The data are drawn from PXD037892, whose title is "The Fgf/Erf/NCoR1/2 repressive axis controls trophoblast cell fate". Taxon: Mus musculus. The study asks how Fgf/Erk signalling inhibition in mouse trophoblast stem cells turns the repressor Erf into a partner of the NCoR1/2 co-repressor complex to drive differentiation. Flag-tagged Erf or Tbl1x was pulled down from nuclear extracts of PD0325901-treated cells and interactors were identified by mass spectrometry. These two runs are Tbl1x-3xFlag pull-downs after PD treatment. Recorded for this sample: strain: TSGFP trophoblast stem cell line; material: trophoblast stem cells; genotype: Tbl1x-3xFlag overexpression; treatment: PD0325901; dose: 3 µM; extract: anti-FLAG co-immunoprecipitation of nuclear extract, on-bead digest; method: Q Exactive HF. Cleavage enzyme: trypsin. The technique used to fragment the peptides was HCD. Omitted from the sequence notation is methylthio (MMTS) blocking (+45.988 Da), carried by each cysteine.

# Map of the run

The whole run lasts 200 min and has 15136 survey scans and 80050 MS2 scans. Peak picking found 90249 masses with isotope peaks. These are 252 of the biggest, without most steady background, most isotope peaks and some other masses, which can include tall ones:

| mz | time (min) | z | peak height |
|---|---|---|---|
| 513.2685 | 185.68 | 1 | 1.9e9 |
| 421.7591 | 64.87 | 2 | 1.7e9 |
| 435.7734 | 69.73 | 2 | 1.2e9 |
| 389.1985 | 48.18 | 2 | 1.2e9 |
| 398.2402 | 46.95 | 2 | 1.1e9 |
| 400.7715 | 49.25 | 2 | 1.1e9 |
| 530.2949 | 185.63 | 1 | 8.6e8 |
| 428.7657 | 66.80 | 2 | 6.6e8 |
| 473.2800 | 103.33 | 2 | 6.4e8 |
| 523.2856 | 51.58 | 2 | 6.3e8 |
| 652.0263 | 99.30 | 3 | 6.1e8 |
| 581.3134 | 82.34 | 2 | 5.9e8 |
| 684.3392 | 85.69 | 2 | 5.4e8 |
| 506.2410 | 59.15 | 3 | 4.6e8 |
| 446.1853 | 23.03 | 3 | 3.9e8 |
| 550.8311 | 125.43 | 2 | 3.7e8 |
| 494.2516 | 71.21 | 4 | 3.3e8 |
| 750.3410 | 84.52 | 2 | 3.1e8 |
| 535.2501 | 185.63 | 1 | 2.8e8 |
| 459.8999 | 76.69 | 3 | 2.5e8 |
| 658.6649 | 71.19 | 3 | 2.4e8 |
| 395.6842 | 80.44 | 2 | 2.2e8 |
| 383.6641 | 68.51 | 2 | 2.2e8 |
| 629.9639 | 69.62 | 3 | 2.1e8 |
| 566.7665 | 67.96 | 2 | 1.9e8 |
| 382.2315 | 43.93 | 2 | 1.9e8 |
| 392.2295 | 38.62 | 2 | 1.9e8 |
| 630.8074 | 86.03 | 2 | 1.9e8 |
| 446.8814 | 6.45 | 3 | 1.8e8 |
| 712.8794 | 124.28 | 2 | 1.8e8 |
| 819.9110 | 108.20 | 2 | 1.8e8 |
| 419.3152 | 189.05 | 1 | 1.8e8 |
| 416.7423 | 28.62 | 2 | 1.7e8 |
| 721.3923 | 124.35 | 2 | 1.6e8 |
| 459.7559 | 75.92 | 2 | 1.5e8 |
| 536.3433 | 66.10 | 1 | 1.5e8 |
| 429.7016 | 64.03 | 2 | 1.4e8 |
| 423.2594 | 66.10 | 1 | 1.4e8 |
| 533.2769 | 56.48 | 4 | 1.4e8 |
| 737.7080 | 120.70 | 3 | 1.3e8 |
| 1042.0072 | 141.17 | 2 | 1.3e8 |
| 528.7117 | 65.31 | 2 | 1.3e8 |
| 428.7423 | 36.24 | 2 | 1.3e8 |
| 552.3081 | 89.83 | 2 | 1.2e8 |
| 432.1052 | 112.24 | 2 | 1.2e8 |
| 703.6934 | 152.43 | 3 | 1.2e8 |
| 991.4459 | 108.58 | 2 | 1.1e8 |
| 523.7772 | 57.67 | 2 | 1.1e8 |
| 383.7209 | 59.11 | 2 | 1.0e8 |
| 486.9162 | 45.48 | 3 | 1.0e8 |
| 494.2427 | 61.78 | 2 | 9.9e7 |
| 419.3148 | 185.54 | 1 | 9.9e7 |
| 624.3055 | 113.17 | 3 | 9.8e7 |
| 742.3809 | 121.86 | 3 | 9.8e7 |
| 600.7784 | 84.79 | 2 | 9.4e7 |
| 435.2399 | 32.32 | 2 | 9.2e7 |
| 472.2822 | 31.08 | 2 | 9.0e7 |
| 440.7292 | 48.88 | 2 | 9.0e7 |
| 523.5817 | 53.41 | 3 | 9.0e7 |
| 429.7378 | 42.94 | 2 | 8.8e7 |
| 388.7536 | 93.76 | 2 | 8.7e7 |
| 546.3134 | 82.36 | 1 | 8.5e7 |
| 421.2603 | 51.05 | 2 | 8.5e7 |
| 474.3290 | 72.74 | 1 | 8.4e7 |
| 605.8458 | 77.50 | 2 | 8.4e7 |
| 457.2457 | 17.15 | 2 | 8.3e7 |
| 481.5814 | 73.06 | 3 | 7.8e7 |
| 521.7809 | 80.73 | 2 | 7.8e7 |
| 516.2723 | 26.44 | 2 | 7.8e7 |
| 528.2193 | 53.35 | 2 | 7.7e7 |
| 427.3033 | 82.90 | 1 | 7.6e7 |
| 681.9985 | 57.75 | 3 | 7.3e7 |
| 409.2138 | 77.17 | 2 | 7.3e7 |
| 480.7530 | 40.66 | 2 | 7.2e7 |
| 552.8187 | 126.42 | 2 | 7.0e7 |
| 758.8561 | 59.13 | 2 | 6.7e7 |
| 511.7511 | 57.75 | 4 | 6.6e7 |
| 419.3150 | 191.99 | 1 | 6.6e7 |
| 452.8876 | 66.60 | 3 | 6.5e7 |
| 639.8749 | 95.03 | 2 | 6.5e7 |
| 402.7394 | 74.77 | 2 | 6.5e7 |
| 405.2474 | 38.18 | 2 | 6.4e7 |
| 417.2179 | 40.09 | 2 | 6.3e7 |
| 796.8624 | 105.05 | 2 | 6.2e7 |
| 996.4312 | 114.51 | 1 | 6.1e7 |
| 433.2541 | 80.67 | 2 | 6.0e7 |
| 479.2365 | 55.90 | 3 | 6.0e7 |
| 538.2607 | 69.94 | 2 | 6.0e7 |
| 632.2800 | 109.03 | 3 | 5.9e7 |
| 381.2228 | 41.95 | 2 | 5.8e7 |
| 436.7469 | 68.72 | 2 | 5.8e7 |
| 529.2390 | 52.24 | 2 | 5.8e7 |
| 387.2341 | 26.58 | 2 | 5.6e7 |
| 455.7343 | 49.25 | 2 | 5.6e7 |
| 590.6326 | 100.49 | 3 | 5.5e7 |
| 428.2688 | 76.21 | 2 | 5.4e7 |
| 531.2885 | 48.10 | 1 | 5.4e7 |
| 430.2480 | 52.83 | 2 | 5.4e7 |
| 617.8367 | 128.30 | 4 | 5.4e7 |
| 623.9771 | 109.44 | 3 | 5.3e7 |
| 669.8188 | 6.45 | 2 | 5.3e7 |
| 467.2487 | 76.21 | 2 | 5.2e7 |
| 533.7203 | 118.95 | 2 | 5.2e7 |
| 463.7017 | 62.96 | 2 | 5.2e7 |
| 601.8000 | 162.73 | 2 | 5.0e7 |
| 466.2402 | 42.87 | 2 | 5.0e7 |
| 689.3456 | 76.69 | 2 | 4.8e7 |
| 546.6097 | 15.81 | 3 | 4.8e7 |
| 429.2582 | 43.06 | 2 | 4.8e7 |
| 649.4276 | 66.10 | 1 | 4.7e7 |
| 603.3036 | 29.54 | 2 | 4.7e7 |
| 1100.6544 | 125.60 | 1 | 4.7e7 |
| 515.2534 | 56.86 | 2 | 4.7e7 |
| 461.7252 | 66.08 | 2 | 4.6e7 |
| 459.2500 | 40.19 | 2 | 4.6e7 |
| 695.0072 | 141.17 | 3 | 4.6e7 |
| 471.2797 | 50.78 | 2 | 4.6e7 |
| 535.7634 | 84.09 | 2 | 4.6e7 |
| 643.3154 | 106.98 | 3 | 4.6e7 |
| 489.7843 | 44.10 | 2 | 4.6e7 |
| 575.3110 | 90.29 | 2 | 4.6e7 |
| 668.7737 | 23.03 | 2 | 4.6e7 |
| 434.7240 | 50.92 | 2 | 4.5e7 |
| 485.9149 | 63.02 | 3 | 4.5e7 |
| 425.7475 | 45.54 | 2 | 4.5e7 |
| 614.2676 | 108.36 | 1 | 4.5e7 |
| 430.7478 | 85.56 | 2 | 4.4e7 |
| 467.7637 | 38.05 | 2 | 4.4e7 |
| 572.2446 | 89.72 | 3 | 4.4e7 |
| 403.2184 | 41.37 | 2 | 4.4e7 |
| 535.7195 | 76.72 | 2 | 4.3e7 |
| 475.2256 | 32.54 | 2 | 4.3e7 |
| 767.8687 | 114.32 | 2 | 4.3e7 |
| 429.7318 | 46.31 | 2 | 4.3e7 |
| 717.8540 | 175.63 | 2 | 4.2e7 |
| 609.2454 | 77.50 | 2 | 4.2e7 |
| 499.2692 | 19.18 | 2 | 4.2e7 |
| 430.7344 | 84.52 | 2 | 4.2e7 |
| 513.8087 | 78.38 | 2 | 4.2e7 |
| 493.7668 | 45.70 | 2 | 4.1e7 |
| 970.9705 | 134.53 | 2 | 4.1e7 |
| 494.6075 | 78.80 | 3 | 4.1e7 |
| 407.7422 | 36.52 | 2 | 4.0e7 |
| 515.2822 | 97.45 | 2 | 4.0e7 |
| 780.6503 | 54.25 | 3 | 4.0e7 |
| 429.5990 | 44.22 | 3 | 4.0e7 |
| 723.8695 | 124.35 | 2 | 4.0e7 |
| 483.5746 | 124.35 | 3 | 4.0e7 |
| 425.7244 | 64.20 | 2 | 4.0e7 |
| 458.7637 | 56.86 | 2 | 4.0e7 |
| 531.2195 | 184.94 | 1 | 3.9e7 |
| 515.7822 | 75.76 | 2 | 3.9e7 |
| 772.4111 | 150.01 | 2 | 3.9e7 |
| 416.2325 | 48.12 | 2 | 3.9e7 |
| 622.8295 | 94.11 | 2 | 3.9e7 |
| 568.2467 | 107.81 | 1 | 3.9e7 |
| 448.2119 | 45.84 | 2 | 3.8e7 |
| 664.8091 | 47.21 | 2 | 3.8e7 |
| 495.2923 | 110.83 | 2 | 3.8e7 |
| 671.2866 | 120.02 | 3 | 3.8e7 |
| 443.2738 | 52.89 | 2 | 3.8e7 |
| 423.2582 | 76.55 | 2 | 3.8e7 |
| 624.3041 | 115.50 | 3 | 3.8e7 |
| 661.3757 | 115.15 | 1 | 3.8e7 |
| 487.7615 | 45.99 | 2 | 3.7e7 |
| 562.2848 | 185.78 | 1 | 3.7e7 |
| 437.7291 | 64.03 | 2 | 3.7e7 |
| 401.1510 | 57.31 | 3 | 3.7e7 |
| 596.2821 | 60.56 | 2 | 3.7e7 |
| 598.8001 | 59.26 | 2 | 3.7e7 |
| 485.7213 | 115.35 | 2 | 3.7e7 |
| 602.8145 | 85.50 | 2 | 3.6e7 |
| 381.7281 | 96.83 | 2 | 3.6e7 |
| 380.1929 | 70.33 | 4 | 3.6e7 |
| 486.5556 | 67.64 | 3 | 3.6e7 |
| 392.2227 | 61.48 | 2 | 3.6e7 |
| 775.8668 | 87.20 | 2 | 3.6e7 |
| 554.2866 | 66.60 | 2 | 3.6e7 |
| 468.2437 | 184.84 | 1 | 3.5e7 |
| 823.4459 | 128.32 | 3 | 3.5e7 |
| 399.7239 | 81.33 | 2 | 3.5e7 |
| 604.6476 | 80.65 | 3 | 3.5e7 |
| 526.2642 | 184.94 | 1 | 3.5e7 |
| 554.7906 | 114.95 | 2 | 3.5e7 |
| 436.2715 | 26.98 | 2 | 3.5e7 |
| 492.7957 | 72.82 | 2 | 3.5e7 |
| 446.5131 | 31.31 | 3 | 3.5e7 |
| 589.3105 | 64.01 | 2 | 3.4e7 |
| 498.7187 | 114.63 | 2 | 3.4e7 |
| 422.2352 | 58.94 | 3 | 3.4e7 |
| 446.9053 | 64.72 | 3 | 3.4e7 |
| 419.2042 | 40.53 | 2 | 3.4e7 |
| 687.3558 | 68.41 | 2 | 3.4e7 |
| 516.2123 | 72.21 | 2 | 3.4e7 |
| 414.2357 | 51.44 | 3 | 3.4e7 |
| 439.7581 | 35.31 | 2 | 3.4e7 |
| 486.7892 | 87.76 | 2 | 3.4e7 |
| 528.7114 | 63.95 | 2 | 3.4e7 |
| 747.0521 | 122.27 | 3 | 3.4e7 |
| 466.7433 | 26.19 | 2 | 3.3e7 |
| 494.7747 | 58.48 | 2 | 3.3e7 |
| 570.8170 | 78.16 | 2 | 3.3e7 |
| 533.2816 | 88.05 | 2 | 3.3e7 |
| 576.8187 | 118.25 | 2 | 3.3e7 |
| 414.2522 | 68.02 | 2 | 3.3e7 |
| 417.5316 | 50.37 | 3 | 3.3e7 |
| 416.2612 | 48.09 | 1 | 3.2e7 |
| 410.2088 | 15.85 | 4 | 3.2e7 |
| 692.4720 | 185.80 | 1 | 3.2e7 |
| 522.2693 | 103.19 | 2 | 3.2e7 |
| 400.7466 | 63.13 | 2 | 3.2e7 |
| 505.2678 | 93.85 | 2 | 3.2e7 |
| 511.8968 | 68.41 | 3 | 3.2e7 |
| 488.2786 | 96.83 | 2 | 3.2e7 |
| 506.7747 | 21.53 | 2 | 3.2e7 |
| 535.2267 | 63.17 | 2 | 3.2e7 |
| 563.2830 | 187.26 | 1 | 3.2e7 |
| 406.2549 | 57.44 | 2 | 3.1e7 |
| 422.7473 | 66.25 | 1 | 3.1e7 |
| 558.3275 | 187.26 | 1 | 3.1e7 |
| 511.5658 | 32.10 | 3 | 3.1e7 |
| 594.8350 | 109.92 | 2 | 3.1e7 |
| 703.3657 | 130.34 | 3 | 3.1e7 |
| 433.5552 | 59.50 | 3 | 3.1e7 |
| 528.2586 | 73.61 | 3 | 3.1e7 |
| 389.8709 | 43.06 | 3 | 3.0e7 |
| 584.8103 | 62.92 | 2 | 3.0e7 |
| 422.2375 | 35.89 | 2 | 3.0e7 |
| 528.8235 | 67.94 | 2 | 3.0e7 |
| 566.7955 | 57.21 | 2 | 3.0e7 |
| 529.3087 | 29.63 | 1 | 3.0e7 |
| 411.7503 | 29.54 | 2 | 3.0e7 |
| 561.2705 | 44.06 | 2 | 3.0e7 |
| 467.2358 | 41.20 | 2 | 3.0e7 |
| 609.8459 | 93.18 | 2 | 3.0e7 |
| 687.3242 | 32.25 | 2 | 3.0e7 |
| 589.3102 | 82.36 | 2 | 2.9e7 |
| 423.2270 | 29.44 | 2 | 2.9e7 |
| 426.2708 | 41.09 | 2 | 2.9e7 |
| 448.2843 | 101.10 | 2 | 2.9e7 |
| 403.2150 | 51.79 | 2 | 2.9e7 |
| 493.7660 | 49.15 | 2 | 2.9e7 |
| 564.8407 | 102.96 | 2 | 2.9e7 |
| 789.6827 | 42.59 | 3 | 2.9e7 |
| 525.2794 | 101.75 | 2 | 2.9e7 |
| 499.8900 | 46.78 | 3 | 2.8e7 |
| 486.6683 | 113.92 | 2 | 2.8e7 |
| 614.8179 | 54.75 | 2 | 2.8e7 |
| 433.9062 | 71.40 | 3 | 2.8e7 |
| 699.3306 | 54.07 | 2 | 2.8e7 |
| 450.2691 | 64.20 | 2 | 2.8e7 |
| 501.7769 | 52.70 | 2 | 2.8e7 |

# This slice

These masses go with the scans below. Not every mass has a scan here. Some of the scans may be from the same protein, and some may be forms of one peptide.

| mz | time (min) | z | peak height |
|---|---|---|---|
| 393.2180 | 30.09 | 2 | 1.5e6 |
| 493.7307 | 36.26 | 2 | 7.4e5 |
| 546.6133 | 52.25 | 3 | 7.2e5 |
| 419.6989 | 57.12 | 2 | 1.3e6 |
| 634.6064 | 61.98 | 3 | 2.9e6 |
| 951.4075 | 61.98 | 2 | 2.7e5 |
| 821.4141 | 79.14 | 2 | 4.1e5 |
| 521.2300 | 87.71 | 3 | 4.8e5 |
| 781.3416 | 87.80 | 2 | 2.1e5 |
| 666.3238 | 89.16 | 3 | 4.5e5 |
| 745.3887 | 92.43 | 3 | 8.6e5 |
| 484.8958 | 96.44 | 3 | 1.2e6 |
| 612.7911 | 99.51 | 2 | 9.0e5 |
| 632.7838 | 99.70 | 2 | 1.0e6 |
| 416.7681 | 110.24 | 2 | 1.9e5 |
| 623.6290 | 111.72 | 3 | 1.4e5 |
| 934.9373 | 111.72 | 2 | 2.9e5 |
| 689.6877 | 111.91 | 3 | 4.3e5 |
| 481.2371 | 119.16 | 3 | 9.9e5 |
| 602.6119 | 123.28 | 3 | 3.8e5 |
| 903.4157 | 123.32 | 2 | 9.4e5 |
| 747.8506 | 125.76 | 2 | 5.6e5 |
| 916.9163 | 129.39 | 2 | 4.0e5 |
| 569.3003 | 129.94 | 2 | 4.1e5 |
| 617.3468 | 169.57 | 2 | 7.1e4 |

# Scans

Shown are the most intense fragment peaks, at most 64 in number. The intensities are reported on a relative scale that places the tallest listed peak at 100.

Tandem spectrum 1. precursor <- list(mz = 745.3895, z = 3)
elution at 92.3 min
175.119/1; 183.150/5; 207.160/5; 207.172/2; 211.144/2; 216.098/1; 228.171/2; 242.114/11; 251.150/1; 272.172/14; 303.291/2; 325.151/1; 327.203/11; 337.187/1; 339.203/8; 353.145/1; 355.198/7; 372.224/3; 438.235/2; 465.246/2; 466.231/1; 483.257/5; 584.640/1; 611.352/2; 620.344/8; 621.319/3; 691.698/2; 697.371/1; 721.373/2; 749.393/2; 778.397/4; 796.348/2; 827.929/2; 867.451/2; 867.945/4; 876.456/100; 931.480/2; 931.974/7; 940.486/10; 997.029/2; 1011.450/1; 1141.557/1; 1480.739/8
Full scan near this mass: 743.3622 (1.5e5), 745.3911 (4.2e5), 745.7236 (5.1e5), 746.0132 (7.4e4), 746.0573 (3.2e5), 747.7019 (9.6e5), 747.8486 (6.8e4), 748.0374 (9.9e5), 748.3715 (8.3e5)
Fragment annotation: 175.119 y(1) | 272.172 y(2) | 611.352 y(5) | 620.344 y(11)^2 | 721.373 y(13)^2 | 778.397 y(14)^2 | 827.929 y(15)^2 | 876.456 y(16)^2 | 940.486 y(17)^2 | 997.029 y(18)^2 | 697.371 y(19)^3 | 242.114 b(3) | 355.198 b(4) | 483.257 b(5) | 867.451 y(16)-H2O^2 | 867.945 y(16)-NH3^2 | 931.480 y(17)-H2O^2 | 931.974 y(17)-NH3^2 | 337.187 b(4)-H2O | 465.246 b(5)-H2O | 466.231 b(5)-NH3 | 327.203 a(4) | 183.150 internal PL-CO | 211.144 internal PL | 339.203 internal PLQ
Putative IDs: {"SGPLQPVNSDSALNSRPLEPR": 0.99}

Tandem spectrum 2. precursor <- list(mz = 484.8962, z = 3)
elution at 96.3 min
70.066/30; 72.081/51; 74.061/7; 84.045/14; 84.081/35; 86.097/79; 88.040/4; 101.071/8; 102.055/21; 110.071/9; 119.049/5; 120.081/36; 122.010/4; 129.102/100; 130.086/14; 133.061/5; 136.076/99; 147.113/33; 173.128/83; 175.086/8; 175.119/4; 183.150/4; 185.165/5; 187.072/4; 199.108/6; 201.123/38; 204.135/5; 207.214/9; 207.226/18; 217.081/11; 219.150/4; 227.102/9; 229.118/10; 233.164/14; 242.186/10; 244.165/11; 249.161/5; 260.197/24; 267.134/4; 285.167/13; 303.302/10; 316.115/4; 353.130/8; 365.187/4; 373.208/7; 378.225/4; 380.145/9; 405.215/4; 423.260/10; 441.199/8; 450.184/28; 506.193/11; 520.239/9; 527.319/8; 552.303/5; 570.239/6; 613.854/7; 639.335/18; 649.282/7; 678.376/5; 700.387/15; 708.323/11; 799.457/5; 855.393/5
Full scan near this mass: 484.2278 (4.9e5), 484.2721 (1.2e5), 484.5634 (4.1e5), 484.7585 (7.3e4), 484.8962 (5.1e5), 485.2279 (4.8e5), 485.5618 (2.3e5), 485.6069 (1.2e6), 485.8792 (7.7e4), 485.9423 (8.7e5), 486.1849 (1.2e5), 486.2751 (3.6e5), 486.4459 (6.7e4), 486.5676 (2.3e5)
Fragment annotation: 147.113 y(1) | 74.061 y(1)^2 | 204.135 y(2) | 353.130 y(3) | 450.184 y(4) | 506.193 y(9)^2 | 570.239 y(10)^2 | 201.123 b(2) | 129.102 y(1)-H2O | 130.086 y(1)-NH3 | 217.081 y(4)-NH3^2 | 173.128 a(2) | 70.066 imm. P | 72.081 imm. V | 84.045 imm. E-H2O | 84.081 imm. K-NH3 | 86.097 imm. L/I | 102.055 imm. E
Putative IDs: {"TVIKPESCVPCGK": 0.99}
Likely interfering peptide: KFEDEYSEYLK, 3+, precursor 484.23. Ions: 260.197 y(2) | 405.215 b(3) | 423.260 y(3) | 520.239 b(4) | 552.303 y(4) | 639.335 y(5) | 649.282 b(5)

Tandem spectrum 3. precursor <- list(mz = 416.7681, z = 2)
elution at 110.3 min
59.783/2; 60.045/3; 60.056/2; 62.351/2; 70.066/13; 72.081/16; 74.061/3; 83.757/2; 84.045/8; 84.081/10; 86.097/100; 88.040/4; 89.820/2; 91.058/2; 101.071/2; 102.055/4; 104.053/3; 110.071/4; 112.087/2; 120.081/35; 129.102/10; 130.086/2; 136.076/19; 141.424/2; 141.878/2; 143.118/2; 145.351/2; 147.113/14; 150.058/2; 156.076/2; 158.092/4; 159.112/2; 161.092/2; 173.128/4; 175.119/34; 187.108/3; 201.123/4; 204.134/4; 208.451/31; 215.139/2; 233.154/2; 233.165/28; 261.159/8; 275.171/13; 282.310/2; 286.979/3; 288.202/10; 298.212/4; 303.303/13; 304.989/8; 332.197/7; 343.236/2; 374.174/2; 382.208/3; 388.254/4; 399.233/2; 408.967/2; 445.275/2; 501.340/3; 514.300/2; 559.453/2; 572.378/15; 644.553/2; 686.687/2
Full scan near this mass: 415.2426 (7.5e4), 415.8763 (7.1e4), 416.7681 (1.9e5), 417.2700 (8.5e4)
Fragment annotation: 147.113 y(1) | 204.134 y(2) | 275.171 y(3) | 388.254 y(4) | 501.340 y(5) | 572.378 y(6) | 261.159 b(2) | 332.197 b(3) | 445.275 b(4) | 129.102 y(1)-H2O | 130.086 y(1)-NH3 | 187.108 y(2)-NH3 | 233.165 a(2) | 298.212 internal ALL | 84.081 imm. K-NH3 | 86.097 imm. L/I | 120.081 imm. F
Putative IDs: {"IFALLAGK": 0.99}

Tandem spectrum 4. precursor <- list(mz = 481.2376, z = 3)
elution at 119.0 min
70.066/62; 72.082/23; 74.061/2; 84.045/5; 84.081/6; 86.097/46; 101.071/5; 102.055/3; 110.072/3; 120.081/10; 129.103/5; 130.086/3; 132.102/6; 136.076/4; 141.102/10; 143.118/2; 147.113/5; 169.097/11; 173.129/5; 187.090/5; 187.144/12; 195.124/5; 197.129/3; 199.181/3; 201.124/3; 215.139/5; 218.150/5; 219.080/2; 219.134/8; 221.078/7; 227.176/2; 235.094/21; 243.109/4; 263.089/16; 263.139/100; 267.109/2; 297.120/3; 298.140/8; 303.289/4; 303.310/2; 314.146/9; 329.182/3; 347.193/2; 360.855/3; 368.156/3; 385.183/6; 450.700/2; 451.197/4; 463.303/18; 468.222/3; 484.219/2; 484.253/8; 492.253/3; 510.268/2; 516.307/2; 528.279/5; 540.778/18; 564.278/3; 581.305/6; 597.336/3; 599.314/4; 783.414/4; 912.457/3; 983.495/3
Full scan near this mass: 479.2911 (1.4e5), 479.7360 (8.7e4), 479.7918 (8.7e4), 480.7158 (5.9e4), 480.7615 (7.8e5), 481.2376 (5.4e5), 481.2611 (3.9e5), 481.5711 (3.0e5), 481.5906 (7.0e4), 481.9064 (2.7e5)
Fragment annotation: 147.113 y(1) | 74.061 y(1)^2 | 218.150 y(2) | 347.193 y(3) | 484.253 y(4) | 597.336 y(5) | 783.414 y(6) | 912.457 y(7) | 983.495 y(8) | 492.253 y(8)^2 | 540.778 y(9)^2 | 360.855 y(9)^3 | 263.089 b(2) | 129.103 y(1)-H2O | 130.086 y(1)-NH3 | 201.124 y(2)-NH3 | 329.182 y(3)-H2O | 581.305 y(10)-H2O^2 | 235.094 a(2) | 141.102 internal PA-CO | 169.097 internal PA | 197.129 internal VP | 267.109 internal HE | 298.140 internal PAE | 484.219 internal PAEW | 70.066 imm. P | 72.082 imm. V | 84.045 imm. E-H2O | 84.081 imm. K-NH3 | 86.097 imm. L/I | 102.055 imm. E | 110.072 imm. H
Putative IDs: {"LCVPAEWIHEAK": 0.99}

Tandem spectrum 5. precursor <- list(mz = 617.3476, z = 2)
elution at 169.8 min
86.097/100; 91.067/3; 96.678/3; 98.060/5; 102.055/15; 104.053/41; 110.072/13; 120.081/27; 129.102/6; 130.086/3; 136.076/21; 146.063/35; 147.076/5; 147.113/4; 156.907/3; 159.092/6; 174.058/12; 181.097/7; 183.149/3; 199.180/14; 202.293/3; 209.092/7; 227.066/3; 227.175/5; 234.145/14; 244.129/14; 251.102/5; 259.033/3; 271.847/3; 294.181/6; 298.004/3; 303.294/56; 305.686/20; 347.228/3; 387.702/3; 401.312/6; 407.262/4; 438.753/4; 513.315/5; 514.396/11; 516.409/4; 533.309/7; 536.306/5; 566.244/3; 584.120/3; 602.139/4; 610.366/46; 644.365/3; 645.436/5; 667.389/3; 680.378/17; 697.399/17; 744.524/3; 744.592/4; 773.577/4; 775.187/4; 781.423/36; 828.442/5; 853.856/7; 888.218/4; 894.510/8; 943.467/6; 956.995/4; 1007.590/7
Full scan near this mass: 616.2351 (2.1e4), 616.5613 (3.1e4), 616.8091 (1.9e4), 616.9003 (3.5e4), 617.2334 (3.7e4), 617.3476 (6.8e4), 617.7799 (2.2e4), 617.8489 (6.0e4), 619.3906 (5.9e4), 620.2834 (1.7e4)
Fragment annotation: 147.113 y(1) | 234.145 y(2) | 347.228 y(3) | 533.309 y(4) | 680.378 y(5) | 781.423 y(6) | 894.510 y(7) | 1007.590 y(8) | 129.102 y(1)-H2O | 130.086 y(1)-NH3 | 438.753 y(7)-H2O^2 | 209.092 b(2)-H2O | 536.306 b(5)-H2O | 102.055 a(1) | 86.097 imm. L/I | 120.081 imm. F | 159.092 imm. W
Putative IDs: {"EPLLTFWLSK": 0.99}

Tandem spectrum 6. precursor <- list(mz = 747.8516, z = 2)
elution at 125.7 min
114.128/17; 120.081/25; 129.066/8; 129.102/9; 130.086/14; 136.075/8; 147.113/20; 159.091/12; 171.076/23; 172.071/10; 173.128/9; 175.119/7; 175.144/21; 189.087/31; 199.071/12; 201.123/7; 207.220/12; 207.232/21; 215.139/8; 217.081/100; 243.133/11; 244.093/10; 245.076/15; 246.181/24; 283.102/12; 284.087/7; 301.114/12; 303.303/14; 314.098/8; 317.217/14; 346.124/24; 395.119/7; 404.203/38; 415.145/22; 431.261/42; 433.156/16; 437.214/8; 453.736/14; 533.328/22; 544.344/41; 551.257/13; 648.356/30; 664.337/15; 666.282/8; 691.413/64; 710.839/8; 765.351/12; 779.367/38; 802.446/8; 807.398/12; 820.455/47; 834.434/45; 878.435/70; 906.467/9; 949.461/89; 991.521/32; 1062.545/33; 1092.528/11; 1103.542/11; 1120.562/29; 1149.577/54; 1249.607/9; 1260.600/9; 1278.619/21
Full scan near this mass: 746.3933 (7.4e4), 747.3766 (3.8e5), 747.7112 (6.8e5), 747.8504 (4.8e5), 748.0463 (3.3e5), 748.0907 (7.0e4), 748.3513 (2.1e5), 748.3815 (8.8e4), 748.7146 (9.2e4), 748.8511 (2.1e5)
Fragment annotation: 147.113 y(1) | 246.181 y(2) | 533.328 y(5) | 648.356 y(6) | 834.434 y(7) | 949.461 y(8) | 1062.545 y(9) | 1149.577 y(10) | 1278.619 y(11) | 217.081 b(2) | 346.124 b(3) | 433.156 b(4) | 129.102 y(1)-H2O | 130.086 y(1)-NH3 | 1260.600 y(11)-H2O | 199.071 b(2)-H2O | 415.145 b(4)-H2O | 189.087 a(2) | 173.128 internal SL-CO | 201.123 internal SL | 245.076 internal DE | 159.091 imm. W
Putative IDs: {"TDESLDWDSSLVK": 0.99}

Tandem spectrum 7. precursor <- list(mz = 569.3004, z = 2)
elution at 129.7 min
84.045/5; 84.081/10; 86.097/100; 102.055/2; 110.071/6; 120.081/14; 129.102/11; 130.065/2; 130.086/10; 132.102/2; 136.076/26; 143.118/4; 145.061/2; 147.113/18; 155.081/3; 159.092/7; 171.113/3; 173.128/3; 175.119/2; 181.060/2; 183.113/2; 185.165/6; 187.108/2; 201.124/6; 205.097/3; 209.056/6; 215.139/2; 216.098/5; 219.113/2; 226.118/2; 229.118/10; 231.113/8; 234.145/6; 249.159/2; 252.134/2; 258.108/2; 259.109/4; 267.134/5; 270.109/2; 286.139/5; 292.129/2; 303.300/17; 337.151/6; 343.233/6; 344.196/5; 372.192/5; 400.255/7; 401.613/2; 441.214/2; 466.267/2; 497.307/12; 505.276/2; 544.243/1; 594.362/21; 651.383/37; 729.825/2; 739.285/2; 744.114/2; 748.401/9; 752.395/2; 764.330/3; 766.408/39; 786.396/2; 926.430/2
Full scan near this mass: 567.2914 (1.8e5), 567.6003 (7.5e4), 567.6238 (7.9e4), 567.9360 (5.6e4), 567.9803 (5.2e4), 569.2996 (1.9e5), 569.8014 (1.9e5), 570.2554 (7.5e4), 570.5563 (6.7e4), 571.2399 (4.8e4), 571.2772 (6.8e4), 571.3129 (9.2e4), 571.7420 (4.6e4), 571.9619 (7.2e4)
Fragment annotation: 147.113 y(1) | 343.233 y(3) | 400.255 y(4) | 497.307 y(5) | 249.159 y(5)^2 | 594.362 y(6) | 651.383 y(7) | 766.408 y(8) | 259.109 b(2) | 372.192 b(3) | 544.243 b(5) | 129.102 y(1)-H2O | 130.086 y(1)-NH3 | 748.401 y(8)-H2O | 505.276 y(10)-NH3^2 | 84.045 a(1) | 231.113 a(2) | 344.196 a(3) | 155.081 internal GP | 201.124 internal ID-CO | 229.118 internal ID | 252.134 internal GPP | 270.109 internal DGP | 286.139 internal IDG | 84.081 imm. K-NH3 | 86.097 imm. L/I | 120.081 imm. F
Putative IDs: {"[Gln->pyro-Glu]-QFIDGPPGPVK": 0.99}

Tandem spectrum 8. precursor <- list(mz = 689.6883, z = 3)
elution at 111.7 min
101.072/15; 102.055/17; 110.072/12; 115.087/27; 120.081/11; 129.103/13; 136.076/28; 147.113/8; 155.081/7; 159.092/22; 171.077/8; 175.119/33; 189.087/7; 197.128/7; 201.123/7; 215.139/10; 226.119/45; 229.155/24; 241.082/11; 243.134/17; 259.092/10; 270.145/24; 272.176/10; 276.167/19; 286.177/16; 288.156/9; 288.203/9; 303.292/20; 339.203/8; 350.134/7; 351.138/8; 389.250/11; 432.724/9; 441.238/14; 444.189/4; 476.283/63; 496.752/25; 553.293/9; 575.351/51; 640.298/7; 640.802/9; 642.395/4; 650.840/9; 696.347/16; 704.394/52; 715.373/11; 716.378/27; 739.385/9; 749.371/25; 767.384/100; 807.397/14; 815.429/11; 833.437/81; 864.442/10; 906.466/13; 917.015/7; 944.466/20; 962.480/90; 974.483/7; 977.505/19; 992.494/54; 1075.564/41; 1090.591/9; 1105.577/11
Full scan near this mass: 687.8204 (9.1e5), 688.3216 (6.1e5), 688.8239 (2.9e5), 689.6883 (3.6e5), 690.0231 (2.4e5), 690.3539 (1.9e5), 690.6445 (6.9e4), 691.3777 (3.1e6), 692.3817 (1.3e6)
Fragment annotation: 175.119 y(1) | 276.167 y(2) | 389.250 y(3) | 476.283 y(4) | 575.351 y(5) | 704.394 y(6) | 833.437 y(7) | 962.480 y(8) | 1075.564 y(9) | 650.840 y(11)^2 | 696.347 b(6) | 767.384 b(7) | 864.442 b(8) | 432.724 b(8)^2 | 992.494 b(9) | 496.752 b(9)^2 | 1105.577 b(10) | 553.293 b(10)^2 | 815.429 y(7)-H2O | 944.466 y(8)-H2O | 749.371 b(7)-H2O | 974.483 b(9)-H2O | 272.176 a(2) | 739.385 a(7) | 197.128 internal LT-H2O | 201.123 internal LS | 215.139 internal LT | 226.119 internal PQ | 241.082 internal EE-H2O | 243.134 internal IE | 259.092 internal EE | 339.203 internal PQI | 101.072 imm. Q | 102.055 imm. E | 110.072 imm. H | 159.092 imm. W
Putative IDs: {"WLSHTAAPQIEEEVSLTR": 0.99}

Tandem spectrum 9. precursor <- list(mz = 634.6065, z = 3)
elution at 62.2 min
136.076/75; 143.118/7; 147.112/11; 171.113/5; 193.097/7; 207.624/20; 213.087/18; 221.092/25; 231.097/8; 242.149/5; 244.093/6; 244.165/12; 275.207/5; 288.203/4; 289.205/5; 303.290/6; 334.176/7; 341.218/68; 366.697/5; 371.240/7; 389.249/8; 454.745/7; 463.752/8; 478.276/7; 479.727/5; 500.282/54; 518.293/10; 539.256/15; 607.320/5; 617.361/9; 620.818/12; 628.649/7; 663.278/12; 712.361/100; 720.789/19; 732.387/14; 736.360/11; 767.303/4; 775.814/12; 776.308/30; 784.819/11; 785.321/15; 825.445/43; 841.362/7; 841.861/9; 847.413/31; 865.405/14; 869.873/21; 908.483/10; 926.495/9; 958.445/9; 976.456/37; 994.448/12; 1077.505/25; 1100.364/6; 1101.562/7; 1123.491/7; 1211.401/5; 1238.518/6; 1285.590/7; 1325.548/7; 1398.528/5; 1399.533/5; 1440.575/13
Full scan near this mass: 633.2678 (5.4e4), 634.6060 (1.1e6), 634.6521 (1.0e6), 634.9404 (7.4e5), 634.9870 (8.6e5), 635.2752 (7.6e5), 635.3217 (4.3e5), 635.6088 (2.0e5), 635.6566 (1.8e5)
Fragment annotation: 147.112 y(1) | 244.165 y(2) | 341.218 y(3) | 171.113 y(3)^2 | 478.276 y(4) | 607.320 y(5) | 736.360 y(6) | 865.405 y(7) | 994.448 y(8) | 1123.491 y(9) | 1238.518 y(10) | 1325.548 y(11) | 663.278 y(11)^2 | 1440.575 y(12) | 720.789 y(12)^2 | 784.819 y(13)^2 | 841.362 y(14)^2 | 869.873 y(15)^2 | 221.092 b(2) | 334.176 b(3) | 775.814 y(13)-H2O^2 | 776.308 y(13)-NH3^2 | 193.097 a(2) | 242.149 internal LQ | 244.093 internal QD | 136.076 imm. Y | 785.321 y(13)^2 isotope | 841.861 y(14)^2 isotope
Putative IDs: {"YGLQDSDEEEEEHPPK": 0.99}
Likely interfering peptide: RTLEPDLTEDDVENKK, 3+, precursor 634.65. Ions: 275.207 y(2) | 371.240 b(3) | 389.249 y(3) | 500.282 b(4) | 518.293 y(4) | 617.361 y(5) | 712.361 b(6) | 732.387 y(6) | 825.445 b(7) | 847.413 y(7) | 926.495 b(8) | 976.456 y(8) | 1077.505 y(9) | 1285.590 b(11)

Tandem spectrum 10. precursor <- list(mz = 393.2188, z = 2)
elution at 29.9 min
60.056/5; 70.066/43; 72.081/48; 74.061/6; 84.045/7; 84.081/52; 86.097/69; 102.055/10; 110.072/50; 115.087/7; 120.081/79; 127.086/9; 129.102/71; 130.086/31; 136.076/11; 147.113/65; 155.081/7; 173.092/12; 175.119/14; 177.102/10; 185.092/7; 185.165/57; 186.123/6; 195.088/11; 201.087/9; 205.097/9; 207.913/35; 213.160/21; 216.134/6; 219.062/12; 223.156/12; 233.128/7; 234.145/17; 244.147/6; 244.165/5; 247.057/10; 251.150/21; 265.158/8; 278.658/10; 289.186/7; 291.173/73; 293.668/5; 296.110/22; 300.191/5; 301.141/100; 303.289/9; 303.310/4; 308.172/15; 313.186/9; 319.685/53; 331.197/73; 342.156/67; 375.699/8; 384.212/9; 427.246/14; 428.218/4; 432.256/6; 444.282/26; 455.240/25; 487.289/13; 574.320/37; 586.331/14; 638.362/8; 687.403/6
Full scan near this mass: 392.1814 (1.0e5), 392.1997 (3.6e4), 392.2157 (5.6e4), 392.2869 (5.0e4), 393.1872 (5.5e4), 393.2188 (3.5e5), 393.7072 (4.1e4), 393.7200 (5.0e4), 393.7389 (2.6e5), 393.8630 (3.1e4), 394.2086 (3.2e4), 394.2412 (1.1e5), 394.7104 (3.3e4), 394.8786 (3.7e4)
Fragment annotation: 147.113 y(1) | 234.145 y(2) | 331.197 y(3) | 444.282 y(4) | 291.173 y(5)^2 | 638.362 y(6) | 319.685 y(6)^2 | 205.097 b(2) | 342.156 b(3) | 455.240 b(4) | 129.102 y(1)-H2O | 130.086 y(1)-NH3 | 216.134 y(2)-H2O | 313.186 y(3)-H2O | 177.102 a(2) | 427.246 a(4) | 384.212 precursor-H2O^2 | 185.092 internal PS | 195.088 internal GH | 223.156 internal HI-CO | 251.150 internal HI | 308.172 internal GHI | 70.066 imm. P | 84.081 imm. K-NH3 | 86.097 imm. L/I | 110.072 imm. H | 120.081 imm. F
Putative IDs: {"FGHIPSK": 0.99}

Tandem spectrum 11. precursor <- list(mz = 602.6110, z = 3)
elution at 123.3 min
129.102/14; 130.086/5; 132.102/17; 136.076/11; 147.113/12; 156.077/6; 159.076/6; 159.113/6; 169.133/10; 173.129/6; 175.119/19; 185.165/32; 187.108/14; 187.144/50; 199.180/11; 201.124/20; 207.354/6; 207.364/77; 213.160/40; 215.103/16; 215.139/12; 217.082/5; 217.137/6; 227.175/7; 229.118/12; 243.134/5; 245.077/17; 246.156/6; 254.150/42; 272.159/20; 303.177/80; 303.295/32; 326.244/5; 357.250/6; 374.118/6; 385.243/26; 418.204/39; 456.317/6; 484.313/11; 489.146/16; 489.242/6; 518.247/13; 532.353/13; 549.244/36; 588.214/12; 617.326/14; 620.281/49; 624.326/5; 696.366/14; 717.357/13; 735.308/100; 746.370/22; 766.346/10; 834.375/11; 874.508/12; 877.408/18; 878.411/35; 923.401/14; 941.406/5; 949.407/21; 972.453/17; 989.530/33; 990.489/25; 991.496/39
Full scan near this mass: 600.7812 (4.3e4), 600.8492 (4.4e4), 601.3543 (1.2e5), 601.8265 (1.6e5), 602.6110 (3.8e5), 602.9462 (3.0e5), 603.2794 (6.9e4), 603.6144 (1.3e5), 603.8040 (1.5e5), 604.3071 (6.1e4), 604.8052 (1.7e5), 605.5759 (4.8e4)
Fragment annotation: 175.119 y(1) | 303.177 y(2) | 418.204 y(3) | 549.244 y(4) | 620.281 y(5) | 735.308 y(6) | 834.375 y(7) | 949.407 y(8) | 159.076 b(2) | 272.159 b(3) | 385.243 b(4) | 484.313 b(5) | 972.453 b(9) | 254.150 b(3)-H2O | 357.250 a(4) | 456.317 a(5) | 326.244 internal LLV | 374.118 internal DEE | 489.146 internal DEED
Putative IDs: {"ASLLVDEEDVDAMDQR": 0.99}

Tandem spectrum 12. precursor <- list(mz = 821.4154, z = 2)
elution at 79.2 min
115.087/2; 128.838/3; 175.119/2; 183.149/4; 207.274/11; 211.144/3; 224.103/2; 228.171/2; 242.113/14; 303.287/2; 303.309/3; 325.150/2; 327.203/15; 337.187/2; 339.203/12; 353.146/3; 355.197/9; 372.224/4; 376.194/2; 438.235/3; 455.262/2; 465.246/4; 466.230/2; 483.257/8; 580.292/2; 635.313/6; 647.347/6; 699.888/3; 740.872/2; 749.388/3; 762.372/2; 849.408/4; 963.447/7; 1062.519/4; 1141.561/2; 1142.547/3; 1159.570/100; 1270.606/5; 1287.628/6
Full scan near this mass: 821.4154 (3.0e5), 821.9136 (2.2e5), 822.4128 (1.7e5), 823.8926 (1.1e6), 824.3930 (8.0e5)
Compared with scan 1, this peptide measures about 592.33 Da lighter. Recurring here: that scan's b(3), b(4), b(5) and y(1). Moved by the same mass, divided by the ion's charge: scan 1's y(16)^2 to 580.292 (y(11)^2 here).
Fragment annotation: 175.119 y(1) | 376.194 y(3) | 647.347 y(6) | 762.372 y(7) | 849.408 y(8) | 963.447 y(9) | 1062.519 y(10) | 1159.570 y(11) | 580.292 y(11)^2 | 1287.628 y(12) | 749.388 y(14)^2 | 242.113 b(3) | 355.197 b(4) | 483.257 b(5) | 1141.561 y(11)-H2O | 1142.547 y(11)-NH3 | 1270.606 y(12)-NH3 | 635.313 y(12)-H2O^2 | 740.872 y(14)-NH3^2 | 224.103 b(3)-H2O | 337.187 b(4)-H2O | 465.246 b(5)-H2O | 466.230 b(5)-NH3 | 327.203 a(4) | 455.262 a(5) | 183.149 internal PL-CO | 211.144 internal PL | 339.203 internal PLQ
Putative IDs: {"SGPLQPVNSDSALNSR": 0.99}

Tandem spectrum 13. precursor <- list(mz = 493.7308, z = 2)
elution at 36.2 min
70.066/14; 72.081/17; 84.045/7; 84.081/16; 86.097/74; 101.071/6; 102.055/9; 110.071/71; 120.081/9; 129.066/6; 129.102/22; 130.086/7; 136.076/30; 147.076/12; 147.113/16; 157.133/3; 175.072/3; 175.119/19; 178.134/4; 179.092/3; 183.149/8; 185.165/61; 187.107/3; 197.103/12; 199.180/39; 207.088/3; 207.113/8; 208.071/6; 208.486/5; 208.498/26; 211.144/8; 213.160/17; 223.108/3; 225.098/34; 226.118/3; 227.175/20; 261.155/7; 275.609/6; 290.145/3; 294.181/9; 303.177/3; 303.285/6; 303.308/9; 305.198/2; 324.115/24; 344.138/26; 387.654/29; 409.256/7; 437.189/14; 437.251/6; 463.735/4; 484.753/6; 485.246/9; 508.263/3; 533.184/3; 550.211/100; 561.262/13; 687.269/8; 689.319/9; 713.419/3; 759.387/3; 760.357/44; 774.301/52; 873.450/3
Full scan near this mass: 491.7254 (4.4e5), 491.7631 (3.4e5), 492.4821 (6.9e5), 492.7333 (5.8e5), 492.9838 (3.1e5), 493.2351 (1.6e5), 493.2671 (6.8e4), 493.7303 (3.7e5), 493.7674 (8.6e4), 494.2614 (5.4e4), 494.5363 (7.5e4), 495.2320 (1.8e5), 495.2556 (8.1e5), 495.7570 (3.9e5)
Fragment annotation: 175.119 y(1) | 324.115 y(2) | 550.211 y(4) | 275.609 y(4)^2 | 687.269 y(5) | 344.138 y(5)^2 | 774.301 y(6) | 387.654 y(6)^2 | 437.189 y(7)^2 | 213.160 b(2) | 437.251 b(4) | 533.184 y(4)-NH3 | 185.165 a(2) | 409.256 a(4) | 187.107 internal VS | 197.103 internal SH-CO | 207.088 internal SH-H2O | 225.098 internal SH | 70.066 imm. P | 72.081 imm. V | 84.045 imm. E-H2O | 86.097 imm. L/I | 102.055 imm. E | 110.071 imm. H
Putative IDs: {"LVSHPECR": 0.99}

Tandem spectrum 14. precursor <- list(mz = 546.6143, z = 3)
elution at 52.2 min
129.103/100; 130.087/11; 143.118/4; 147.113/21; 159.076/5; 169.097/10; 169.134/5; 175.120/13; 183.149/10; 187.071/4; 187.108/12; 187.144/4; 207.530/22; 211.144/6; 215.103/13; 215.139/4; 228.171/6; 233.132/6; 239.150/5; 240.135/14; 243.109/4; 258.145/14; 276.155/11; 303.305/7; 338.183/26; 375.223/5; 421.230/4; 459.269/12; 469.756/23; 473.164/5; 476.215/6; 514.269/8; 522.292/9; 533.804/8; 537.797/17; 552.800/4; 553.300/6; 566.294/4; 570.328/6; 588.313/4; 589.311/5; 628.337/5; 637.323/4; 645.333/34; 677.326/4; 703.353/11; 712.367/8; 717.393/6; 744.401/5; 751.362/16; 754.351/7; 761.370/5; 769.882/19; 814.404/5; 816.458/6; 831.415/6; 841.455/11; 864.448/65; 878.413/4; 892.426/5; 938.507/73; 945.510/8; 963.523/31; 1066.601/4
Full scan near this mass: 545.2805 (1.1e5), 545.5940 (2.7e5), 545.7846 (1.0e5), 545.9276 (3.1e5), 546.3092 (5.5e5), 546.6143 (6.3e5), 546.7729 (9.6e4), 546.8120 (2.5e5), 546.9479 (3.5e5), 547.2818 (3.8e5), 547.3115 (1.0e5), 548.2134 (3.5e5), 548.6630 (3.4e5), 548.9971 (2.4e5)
Fragment annotation: 175.120 y(1) | 459.269 y(4) | 588.313 y(5) | 645.333 y(6) | 744.401 y(7) | 841.455 y(8) | 421.230 y(8)^2 | 938.507 y(9) | 469.756 y(9)^2 | 1066.601 y(10) | 533.804 y(10)^2 | 712.367 y(13)^2 | 769.882 y(14)^2 | 215.103 b(2) | 761.370 y(14)-NH3^2 | 187.108 a(2) | 473.164 internal DDNQ | 553.300 internal PVGEGL
Putative IDs: {"VDDNQKPPVGEGLNR": 0.99}

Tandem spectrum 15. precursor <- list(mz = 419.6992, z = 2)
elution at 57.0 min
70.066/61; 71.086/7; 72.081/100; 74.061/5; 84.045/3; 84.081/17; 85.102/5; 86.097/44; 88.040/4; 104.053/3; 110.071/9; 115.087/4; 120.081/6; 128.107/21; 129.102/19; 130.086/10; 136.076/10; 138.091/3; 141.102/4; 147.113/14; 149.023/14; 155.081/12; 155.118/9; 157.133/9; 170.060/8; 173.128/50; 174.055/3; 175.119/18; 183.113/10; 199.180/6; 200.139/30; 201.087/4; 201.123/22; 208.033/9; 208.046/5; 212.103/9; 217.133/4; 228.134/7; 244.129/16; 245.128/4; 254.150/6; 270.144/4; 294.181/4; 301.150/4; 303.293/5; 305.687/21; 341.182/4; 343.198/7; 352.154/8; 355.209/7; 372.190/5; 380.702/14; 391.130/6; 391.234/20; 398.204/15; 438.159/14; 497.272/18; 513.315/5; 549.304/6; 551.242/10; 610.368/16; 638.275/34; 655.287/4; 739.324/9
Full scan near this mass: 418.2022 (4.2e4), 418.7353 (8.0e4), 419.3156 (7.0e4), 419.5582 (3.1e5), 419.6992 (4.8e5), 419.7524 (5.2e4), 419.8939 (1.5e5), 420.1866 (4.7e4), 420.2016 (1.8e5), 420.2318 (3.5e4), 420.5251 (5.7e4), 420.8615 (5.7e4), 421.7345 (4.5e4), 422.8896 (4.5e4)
Fragment annotation: 175.119 y(1) | 438.159 y(3) | 551.242 y(4) | 638.275 y(5) | 739.324 y(6) | 201.123 b(2) | 183.113 b(2)-H2O | 270.144 b(3)-H2O | 173.128 a(2) | 72.081 imm. V | 74.061 imm. T | 86.097 imm. L/I
Putative IDs: {"VTSLCNR": 0.98}
Likely interfering peptide: KDPGVPNSAPFK, 3+, precursor 419.56. Ions: 147.113 y(1) | 244.129 b(2) | 294.181 y(2) | 341.182 b(3) | 391.234 y(3) | 398.204 b(4) | 497.272 b(5) | 549.304 y(5)

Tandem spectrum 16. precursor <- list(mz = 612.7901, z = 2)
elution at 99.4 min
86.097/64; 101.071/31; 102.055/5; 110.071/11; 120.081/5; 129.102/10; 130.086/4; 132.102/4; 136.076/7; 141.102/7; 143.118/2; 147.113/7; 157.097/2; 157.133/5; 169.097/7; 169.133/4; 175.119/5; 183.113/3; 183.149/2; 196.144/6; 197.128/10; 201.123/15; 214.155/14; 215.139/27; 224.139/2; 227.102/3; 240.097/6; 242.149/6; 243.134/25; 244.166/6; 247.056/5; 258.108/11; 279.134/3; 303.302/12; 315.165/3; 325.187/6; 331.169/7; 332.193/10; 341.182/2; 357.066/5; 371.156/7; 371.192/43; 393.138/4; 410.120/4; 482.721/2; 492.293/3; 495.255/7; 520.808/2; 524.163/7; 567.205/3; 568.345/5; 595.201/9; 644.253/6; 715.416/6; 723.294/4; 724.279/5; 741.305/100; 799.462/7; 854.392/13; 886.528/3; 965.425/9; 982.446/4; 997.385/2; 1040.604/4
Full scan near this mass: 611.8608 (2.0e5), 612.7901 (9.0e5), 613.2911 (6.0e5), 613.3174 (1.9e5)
Fragment annotation: 147.113 y(1) | 332.193 y(3) | 495.255 y(4) | 644.253 y(5) | 741.305 y(6) | 371.156 y(6)^2 | 854.392 y(7) | 982.446 y(8) | 243.134 b(2) | 371.192 b(3) | 129.102 y(1)-H2O | 130.086 y(1)-NH3 | 201.123 y(2)-NH3 | 315.165 y(3)-NH3 | 724.279 y(6)-NH3 | 965.425 y(8)-NH3 | 215.139 a(2) | 214.155 internal QI-CO | 240.097 internal EQ-H2O | 242.149 internal QI | 247.056 internal PC | 258.108 internal EQ | 410.120 internal PCY | 524.163 internal PCYN | 595.201 internal PCYNA | 86.097 imm. L/I | 101.071 imm. Q | 102.055 imm. E | 136.076 imm. Y
Putative IDs: {"IEQIPCYNAK": 0.99}

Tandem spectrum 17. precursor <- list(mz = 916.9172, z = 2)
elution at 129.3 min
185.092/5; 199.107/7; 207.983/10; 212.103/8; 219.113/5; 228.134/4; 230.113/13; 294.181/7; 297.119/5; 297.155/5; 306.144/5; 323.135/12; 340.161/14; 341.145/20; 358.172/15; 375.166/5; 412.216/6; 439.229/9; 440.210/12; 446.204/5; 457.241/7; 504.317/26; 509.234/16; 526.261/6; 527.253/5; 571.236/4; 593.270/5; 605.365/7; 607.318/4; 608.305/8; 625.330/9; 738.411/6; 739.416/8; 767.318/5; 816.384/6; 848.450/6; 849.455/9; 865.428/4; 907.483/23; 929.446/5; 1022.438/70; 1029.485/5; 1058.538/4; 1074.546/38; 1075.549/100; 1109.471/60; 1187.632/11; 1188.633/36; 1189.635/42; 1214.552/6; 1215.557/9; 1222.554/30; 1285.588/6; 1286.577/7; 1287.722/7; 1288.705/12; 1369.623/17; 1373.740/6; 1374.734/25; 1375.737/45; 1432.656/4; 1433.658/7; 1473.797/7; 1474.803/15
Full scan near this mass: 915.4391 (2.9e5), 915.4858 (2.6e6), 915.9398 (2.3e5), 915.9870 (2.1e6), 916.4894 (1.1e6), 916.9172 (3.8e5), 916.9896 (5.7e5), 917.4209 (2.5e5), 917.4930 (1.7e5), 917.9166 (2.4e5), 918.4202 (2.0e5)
Fragment annotation: 767.318 y(6) | 1022.438 y(9) | 1109.471 y(10) | 1222.554 y(11) | 1369.623 y(12) | 219.113 b(2) | 306.144 b(3) | 446.204 b(5)-H2O | 593.270 b(6)-H2O
Putative IDs: {"FASGTFLSPSASVQECR": 0.90}
Likely interfering peptide: QTQVSVLPEGGETPLFK, 2+, precursor 915.48. Ions: 230.113 b(2) | 294.181 y(2) | 358.172 b(3) | 457.241 b(4) | 504.317 y(4) | 605.365 y(5) | 848.450 y(8) | 1074.546 y(10) | 1187.632 y(11)

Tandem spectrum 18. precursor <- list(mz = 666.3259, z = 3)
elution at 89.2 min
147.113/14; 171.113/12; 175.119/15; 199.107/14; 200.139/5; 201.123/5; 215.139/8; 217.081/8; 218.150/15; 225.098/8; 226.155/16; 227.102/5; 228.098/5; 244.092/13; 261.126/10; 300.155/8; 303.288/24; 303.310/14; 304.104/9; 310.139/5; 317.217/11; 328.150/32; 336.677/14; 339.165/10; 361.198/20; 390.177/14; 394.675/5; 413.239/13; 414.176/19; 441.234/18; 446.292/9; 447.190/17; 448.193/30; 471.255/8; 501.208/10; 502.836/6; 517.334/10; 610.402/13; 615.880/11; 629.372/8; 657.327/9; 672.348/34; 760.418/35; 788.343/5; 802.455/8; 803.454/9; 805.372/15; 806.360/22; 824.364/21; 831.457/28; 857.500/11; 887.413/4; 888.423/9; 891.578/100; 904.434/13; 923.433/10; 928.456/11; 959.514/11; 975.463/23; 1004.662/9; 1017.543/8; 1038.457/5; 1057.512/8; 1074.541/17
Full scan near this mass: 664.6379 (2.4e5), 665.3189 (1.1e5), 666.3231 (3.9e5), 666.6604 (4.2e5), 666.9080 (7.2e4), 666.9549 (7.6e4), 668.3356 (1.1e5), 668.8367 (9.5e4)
Fragment annotation: 147.113 y(1) | 218.150 y(2) | 317.217 y(3) | 517.334 y(5) | 760.418 y(7) | 831.457 y(8) | 959.514 y(9) | 1074.541 y(10) | 824.364 b(8) | 923.433 b(9) | 1038.457 b(10) | 200.139 y(2)-H2O | 201.123 y(2)-NH3 | 471.255 y(9)-H2O^2 | 1057.512 y(10)-NH3 | 672.348 y(13)-H2O^2 | 806.360 b(8)-H2O
Putative IDs: {"KTCSIGSTVDQANESIVAK": 0.99}

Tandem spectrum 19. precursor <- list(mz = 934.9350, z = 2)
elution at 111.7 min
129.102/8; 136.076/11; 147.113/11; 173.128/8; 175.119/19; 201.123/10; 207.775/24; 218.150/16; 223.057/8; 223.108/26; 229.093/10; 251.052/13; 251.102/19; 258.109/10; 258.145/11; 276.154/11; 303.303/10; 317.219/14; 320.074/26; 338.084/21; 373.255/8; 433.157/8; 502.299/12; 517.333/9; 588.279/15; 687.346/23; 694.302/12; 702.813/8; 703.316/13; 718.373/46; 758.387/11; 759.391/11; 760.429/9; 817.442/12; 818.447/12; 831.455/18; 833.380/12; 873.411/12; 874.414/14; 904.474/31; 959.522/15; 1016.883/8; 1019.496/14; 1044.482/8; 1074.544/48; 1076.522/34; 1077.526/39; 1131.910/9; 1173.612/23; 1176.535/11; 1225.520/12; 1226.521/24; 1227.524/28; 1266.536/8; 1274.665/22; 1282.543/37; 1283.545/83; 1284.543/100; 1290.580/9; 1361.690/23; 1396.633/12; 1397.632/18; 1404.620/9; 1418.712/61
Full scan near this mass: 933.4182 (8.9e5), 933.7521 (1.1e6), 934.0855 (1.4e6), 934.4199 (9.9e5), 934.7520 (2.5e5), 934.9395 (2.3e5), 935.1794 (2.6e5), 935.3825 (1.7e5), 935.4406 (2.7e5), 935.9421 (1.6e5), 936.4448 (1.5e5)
Compared with scan 18, this peptide measures about 128.10 Da lighter. The peaks in common include that scan's y(1), y(2), y(3), y(5), y(8), y(9) and y(10).
Fragment annotation: 147.113 y(1) | 218.150 y(2) | 317.219 y(3) | 517.333 y(5) | 831.455 y(8) | 959.522 y(9) | 1074.544 y(10) | 1173.612 y(11) | 1274.665 y(12) | 1361.690 y(13) | 1418.712 y(14) | 251.052 b(2) | 338.084 b(3) | 129.102 y(1)-H2O | 201.123 y(2)-NH3 | 320.074 b(3)-H2O | 433.157 b(4)-H2O | 223.057 a(2) | 258.145 internal SIG
Putative IDs: {"TCSIGSTVDQANESIVAK": 0.99}
Likely interfering peptide: SYVTHVADSTNNNLGCGDSVSEEVVR, 3+, precursor 933.42. Ions: 175.119 y(1) | 251.102 b(2) | 373.255 y(3) | 502.299 y(4) | 588.279 b(5) | 687.346 b(6) | 718.373 y(6) | 758.387 b(7) | 817.442 y(7) | 873.411 b(8) | 904.474 y(8) | 1019.496 y(9) | 1076.522 y(10) | 1225.520 y(11) | 1282.543 y(12)

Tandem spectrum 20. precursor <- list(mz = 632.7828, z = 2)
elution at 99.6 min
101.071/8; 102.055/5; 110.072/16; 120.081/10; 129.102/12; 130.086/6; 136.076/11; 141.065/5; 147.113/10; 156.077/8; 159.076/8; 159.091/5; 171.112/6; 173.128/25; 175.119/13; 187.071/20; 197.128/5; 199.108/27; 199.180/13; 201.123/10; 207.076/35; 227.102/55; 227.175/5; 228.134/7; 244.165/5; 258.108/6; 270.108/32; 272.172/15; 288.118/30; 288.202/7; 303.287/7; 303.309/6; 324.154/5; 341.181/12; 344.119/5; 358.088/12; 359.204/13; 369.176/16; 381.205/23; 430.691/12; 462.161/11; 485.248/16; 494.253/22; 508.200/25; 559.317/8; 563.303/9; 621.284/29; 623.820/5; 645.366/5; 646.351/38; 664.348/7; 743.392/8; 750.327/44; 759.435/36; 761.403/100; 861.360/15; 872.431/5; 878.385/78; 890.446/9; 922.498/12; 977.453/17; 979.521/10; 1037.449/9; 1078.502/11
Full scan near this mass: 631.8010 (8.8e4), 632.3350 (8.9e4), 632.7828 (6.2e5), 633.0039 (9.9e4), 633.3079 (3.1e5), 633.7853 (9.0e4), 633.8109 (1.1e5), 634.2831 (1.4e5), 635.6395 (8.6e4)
Fragment annotation: 175.119 y(1) | 272.172 y(2) | 359.204 y(3) | 508.200 y(4) | 621.284 y(5) | 750.327 y(6) | 878.385 y(7) | 977.453 y(8) | 1078.502 y(9) | 187.071 b(2) | 288.118 b(3) | 861.360 y(7)-NH3 | 430.691 y(7)-H2O^2 | 270.108 b(3)-H2O | 369.176 b(4)-H2O | 159.076 a(2) | 101.071 imm. Q | 102.055 imm. E
Putative IDs: {"GETVQEICSPR": 0.90}
Likely interfering peptide: DGNGYISAAELR, 2+, precursor 633.31. Ions: 288.202 y(2) | 344.119 b(4) | 559.317 y(5) | 646.351 y(6) | 759.435 y(7) | 922.498 y(8) | 979.521 y(9)

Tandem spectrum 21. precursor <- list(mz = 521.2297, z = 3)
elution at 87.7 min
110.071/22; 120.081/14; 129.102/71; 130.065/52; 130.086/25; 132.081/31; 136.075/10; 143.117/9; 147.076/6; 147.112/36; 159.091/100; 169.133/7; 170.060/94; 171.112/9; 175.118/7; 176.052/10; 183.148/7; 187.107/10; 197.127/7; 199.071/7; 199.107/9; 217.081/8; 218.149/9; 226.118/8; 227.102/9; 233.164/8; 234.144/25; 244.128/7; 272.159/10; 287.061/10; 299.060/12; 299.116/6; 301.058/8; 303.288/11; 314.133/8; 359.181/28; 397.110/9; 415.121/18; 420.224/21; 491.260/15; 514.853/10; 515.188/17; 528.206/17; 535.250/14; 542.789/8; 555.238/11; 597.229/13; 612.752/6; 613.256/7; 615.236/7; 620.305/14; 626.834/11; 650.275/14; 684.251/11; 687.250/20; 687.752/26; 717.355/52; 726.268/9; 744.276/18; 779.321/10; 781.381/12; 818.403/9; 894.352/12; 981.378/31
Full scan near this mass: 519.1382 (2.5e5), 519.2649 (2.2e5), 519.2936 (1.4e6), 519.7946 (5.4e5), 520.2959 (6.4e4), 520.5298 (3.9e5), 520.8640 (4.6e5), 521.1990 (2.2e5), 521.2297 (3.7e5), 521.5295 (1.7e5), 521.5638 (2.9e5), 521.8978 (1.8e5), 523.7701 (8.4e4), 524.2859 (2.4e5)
Fragment annotation: 147.112 y(1) | 218.149 y(2) | 491.260 y(4) | 620.305 y(5) | 717.355 y(6) | 359.181 y(6)^2 | 818.403 y(7) | 287.061 b(2) | 415.121 b(3) | 528.206 b(4) | 615.236 b(5) | 744.276 b(6) | 129.102 y(1)-H2O | 130.086 y(1)-NH3 | 397.110 b(3)-H2O | 597.229 b(5)-H2O | 299.116 b(5)-H2O^2 | 726.268 b(6)-H2O | 314.133 internal PES | 110.071 imm. H | 159.091 imm. W
Putative IDs: {"HCQLSETPESWAK": 0.99}

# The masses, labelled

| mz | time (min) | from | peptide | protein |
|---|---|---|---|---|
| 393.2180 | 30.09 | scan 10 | FGHIPSK | Nup98 |
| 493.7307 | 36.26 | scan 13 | LVSHPECR | Racgap1 |
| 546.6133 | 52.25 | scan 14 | VDDNQKPPVGEGLNR | Nup98 |
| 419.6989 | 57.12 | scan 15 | VTSLCNR | Nup98 |
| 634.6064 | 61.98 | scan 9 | YGLQDSDEEEEEHPPK | Nup98 |
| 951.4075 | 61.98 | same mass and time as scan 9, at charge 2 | YGLQDSDEEEEEHPPK | Nup98 |
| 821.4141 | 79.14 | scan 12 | SGPLQPVNSDSALNSR | Racgap1 |
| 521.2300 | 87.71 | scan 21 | HCQLSETPESWAK | Nup98 |
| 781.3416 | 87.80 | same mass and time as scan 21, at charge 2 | HCQLSETPESWAK | Nup98 |
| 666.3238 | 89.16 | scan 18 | KTCSIGSTVDQANESIVAK | Racgap1 |
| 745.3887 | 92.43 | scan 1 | SGPLQPVNSDSALNSRPLEPR | Racgap1 |
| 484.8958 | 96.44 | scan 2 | TVIKPESCVPCGK | Racgap1 |
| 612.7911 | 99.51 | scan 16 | IEQIPCYNAK | Nup98 |
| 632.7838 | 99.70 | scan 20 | GETVQEICSPR | Nup98 |
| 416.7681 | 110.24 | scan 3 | IFALLAGK | Nup98 |
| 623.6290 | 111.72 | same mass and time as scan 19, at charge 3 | TCSIGSTVDQANESIVAK | Racgap1 |
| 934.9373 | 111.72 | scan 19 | TCSIGSTVDQANESIVAK | Racgap1 |
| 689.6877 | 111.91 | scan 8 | WLSHTAAPQIEEEVSLTR | Nup98 |
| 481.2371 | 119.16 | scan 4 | LCVPAEWIHEAK | Nup98 |
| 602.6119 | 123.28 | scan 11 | ASLLVDEEDVDAMDQR | Nup98 |
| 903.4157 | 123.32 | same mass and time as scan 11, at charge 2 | ASLLVDEEDVDAMDQR | Nup98 |
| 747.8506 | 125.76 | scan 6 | TDESLDWDSSLVK | Racgap1 |
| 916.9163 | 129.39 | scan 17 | FASGTFLSPSASVQECR | Nup98 |
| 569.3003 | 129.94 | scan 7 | [Gln->pyro-Glu]-QFIDGPPGPVK | Racgap1 |
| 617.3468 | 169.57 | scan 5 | EPLLTFWLSK | Racgap1 |

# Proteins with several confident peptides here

- Scans 1, 2, 5, 6, 7, 12, 13, 18 and 19: 9 peptides of Rac GTPase-activating protein 1 (Racgap1, Q9WVM1). These scans cover residues 162-174, 190-219, 250-270, 294-306, 322-329 and 432-441 of its 628 residues.
- Scans 3, 4, 8, 9, 10, 11, 14, 15, 16, 17, 20 and 21: 12 peptides of Nuclear pore complex protein Nup98-Nup96 (Nup98, Q6PFD9). These scans cover residues 803-817, 883-898, 996-1029, 1052-1068, 1308-1325, 1397-1404, 1588-1600, 1608-1619 and 1722-1738 of its 1816 residues.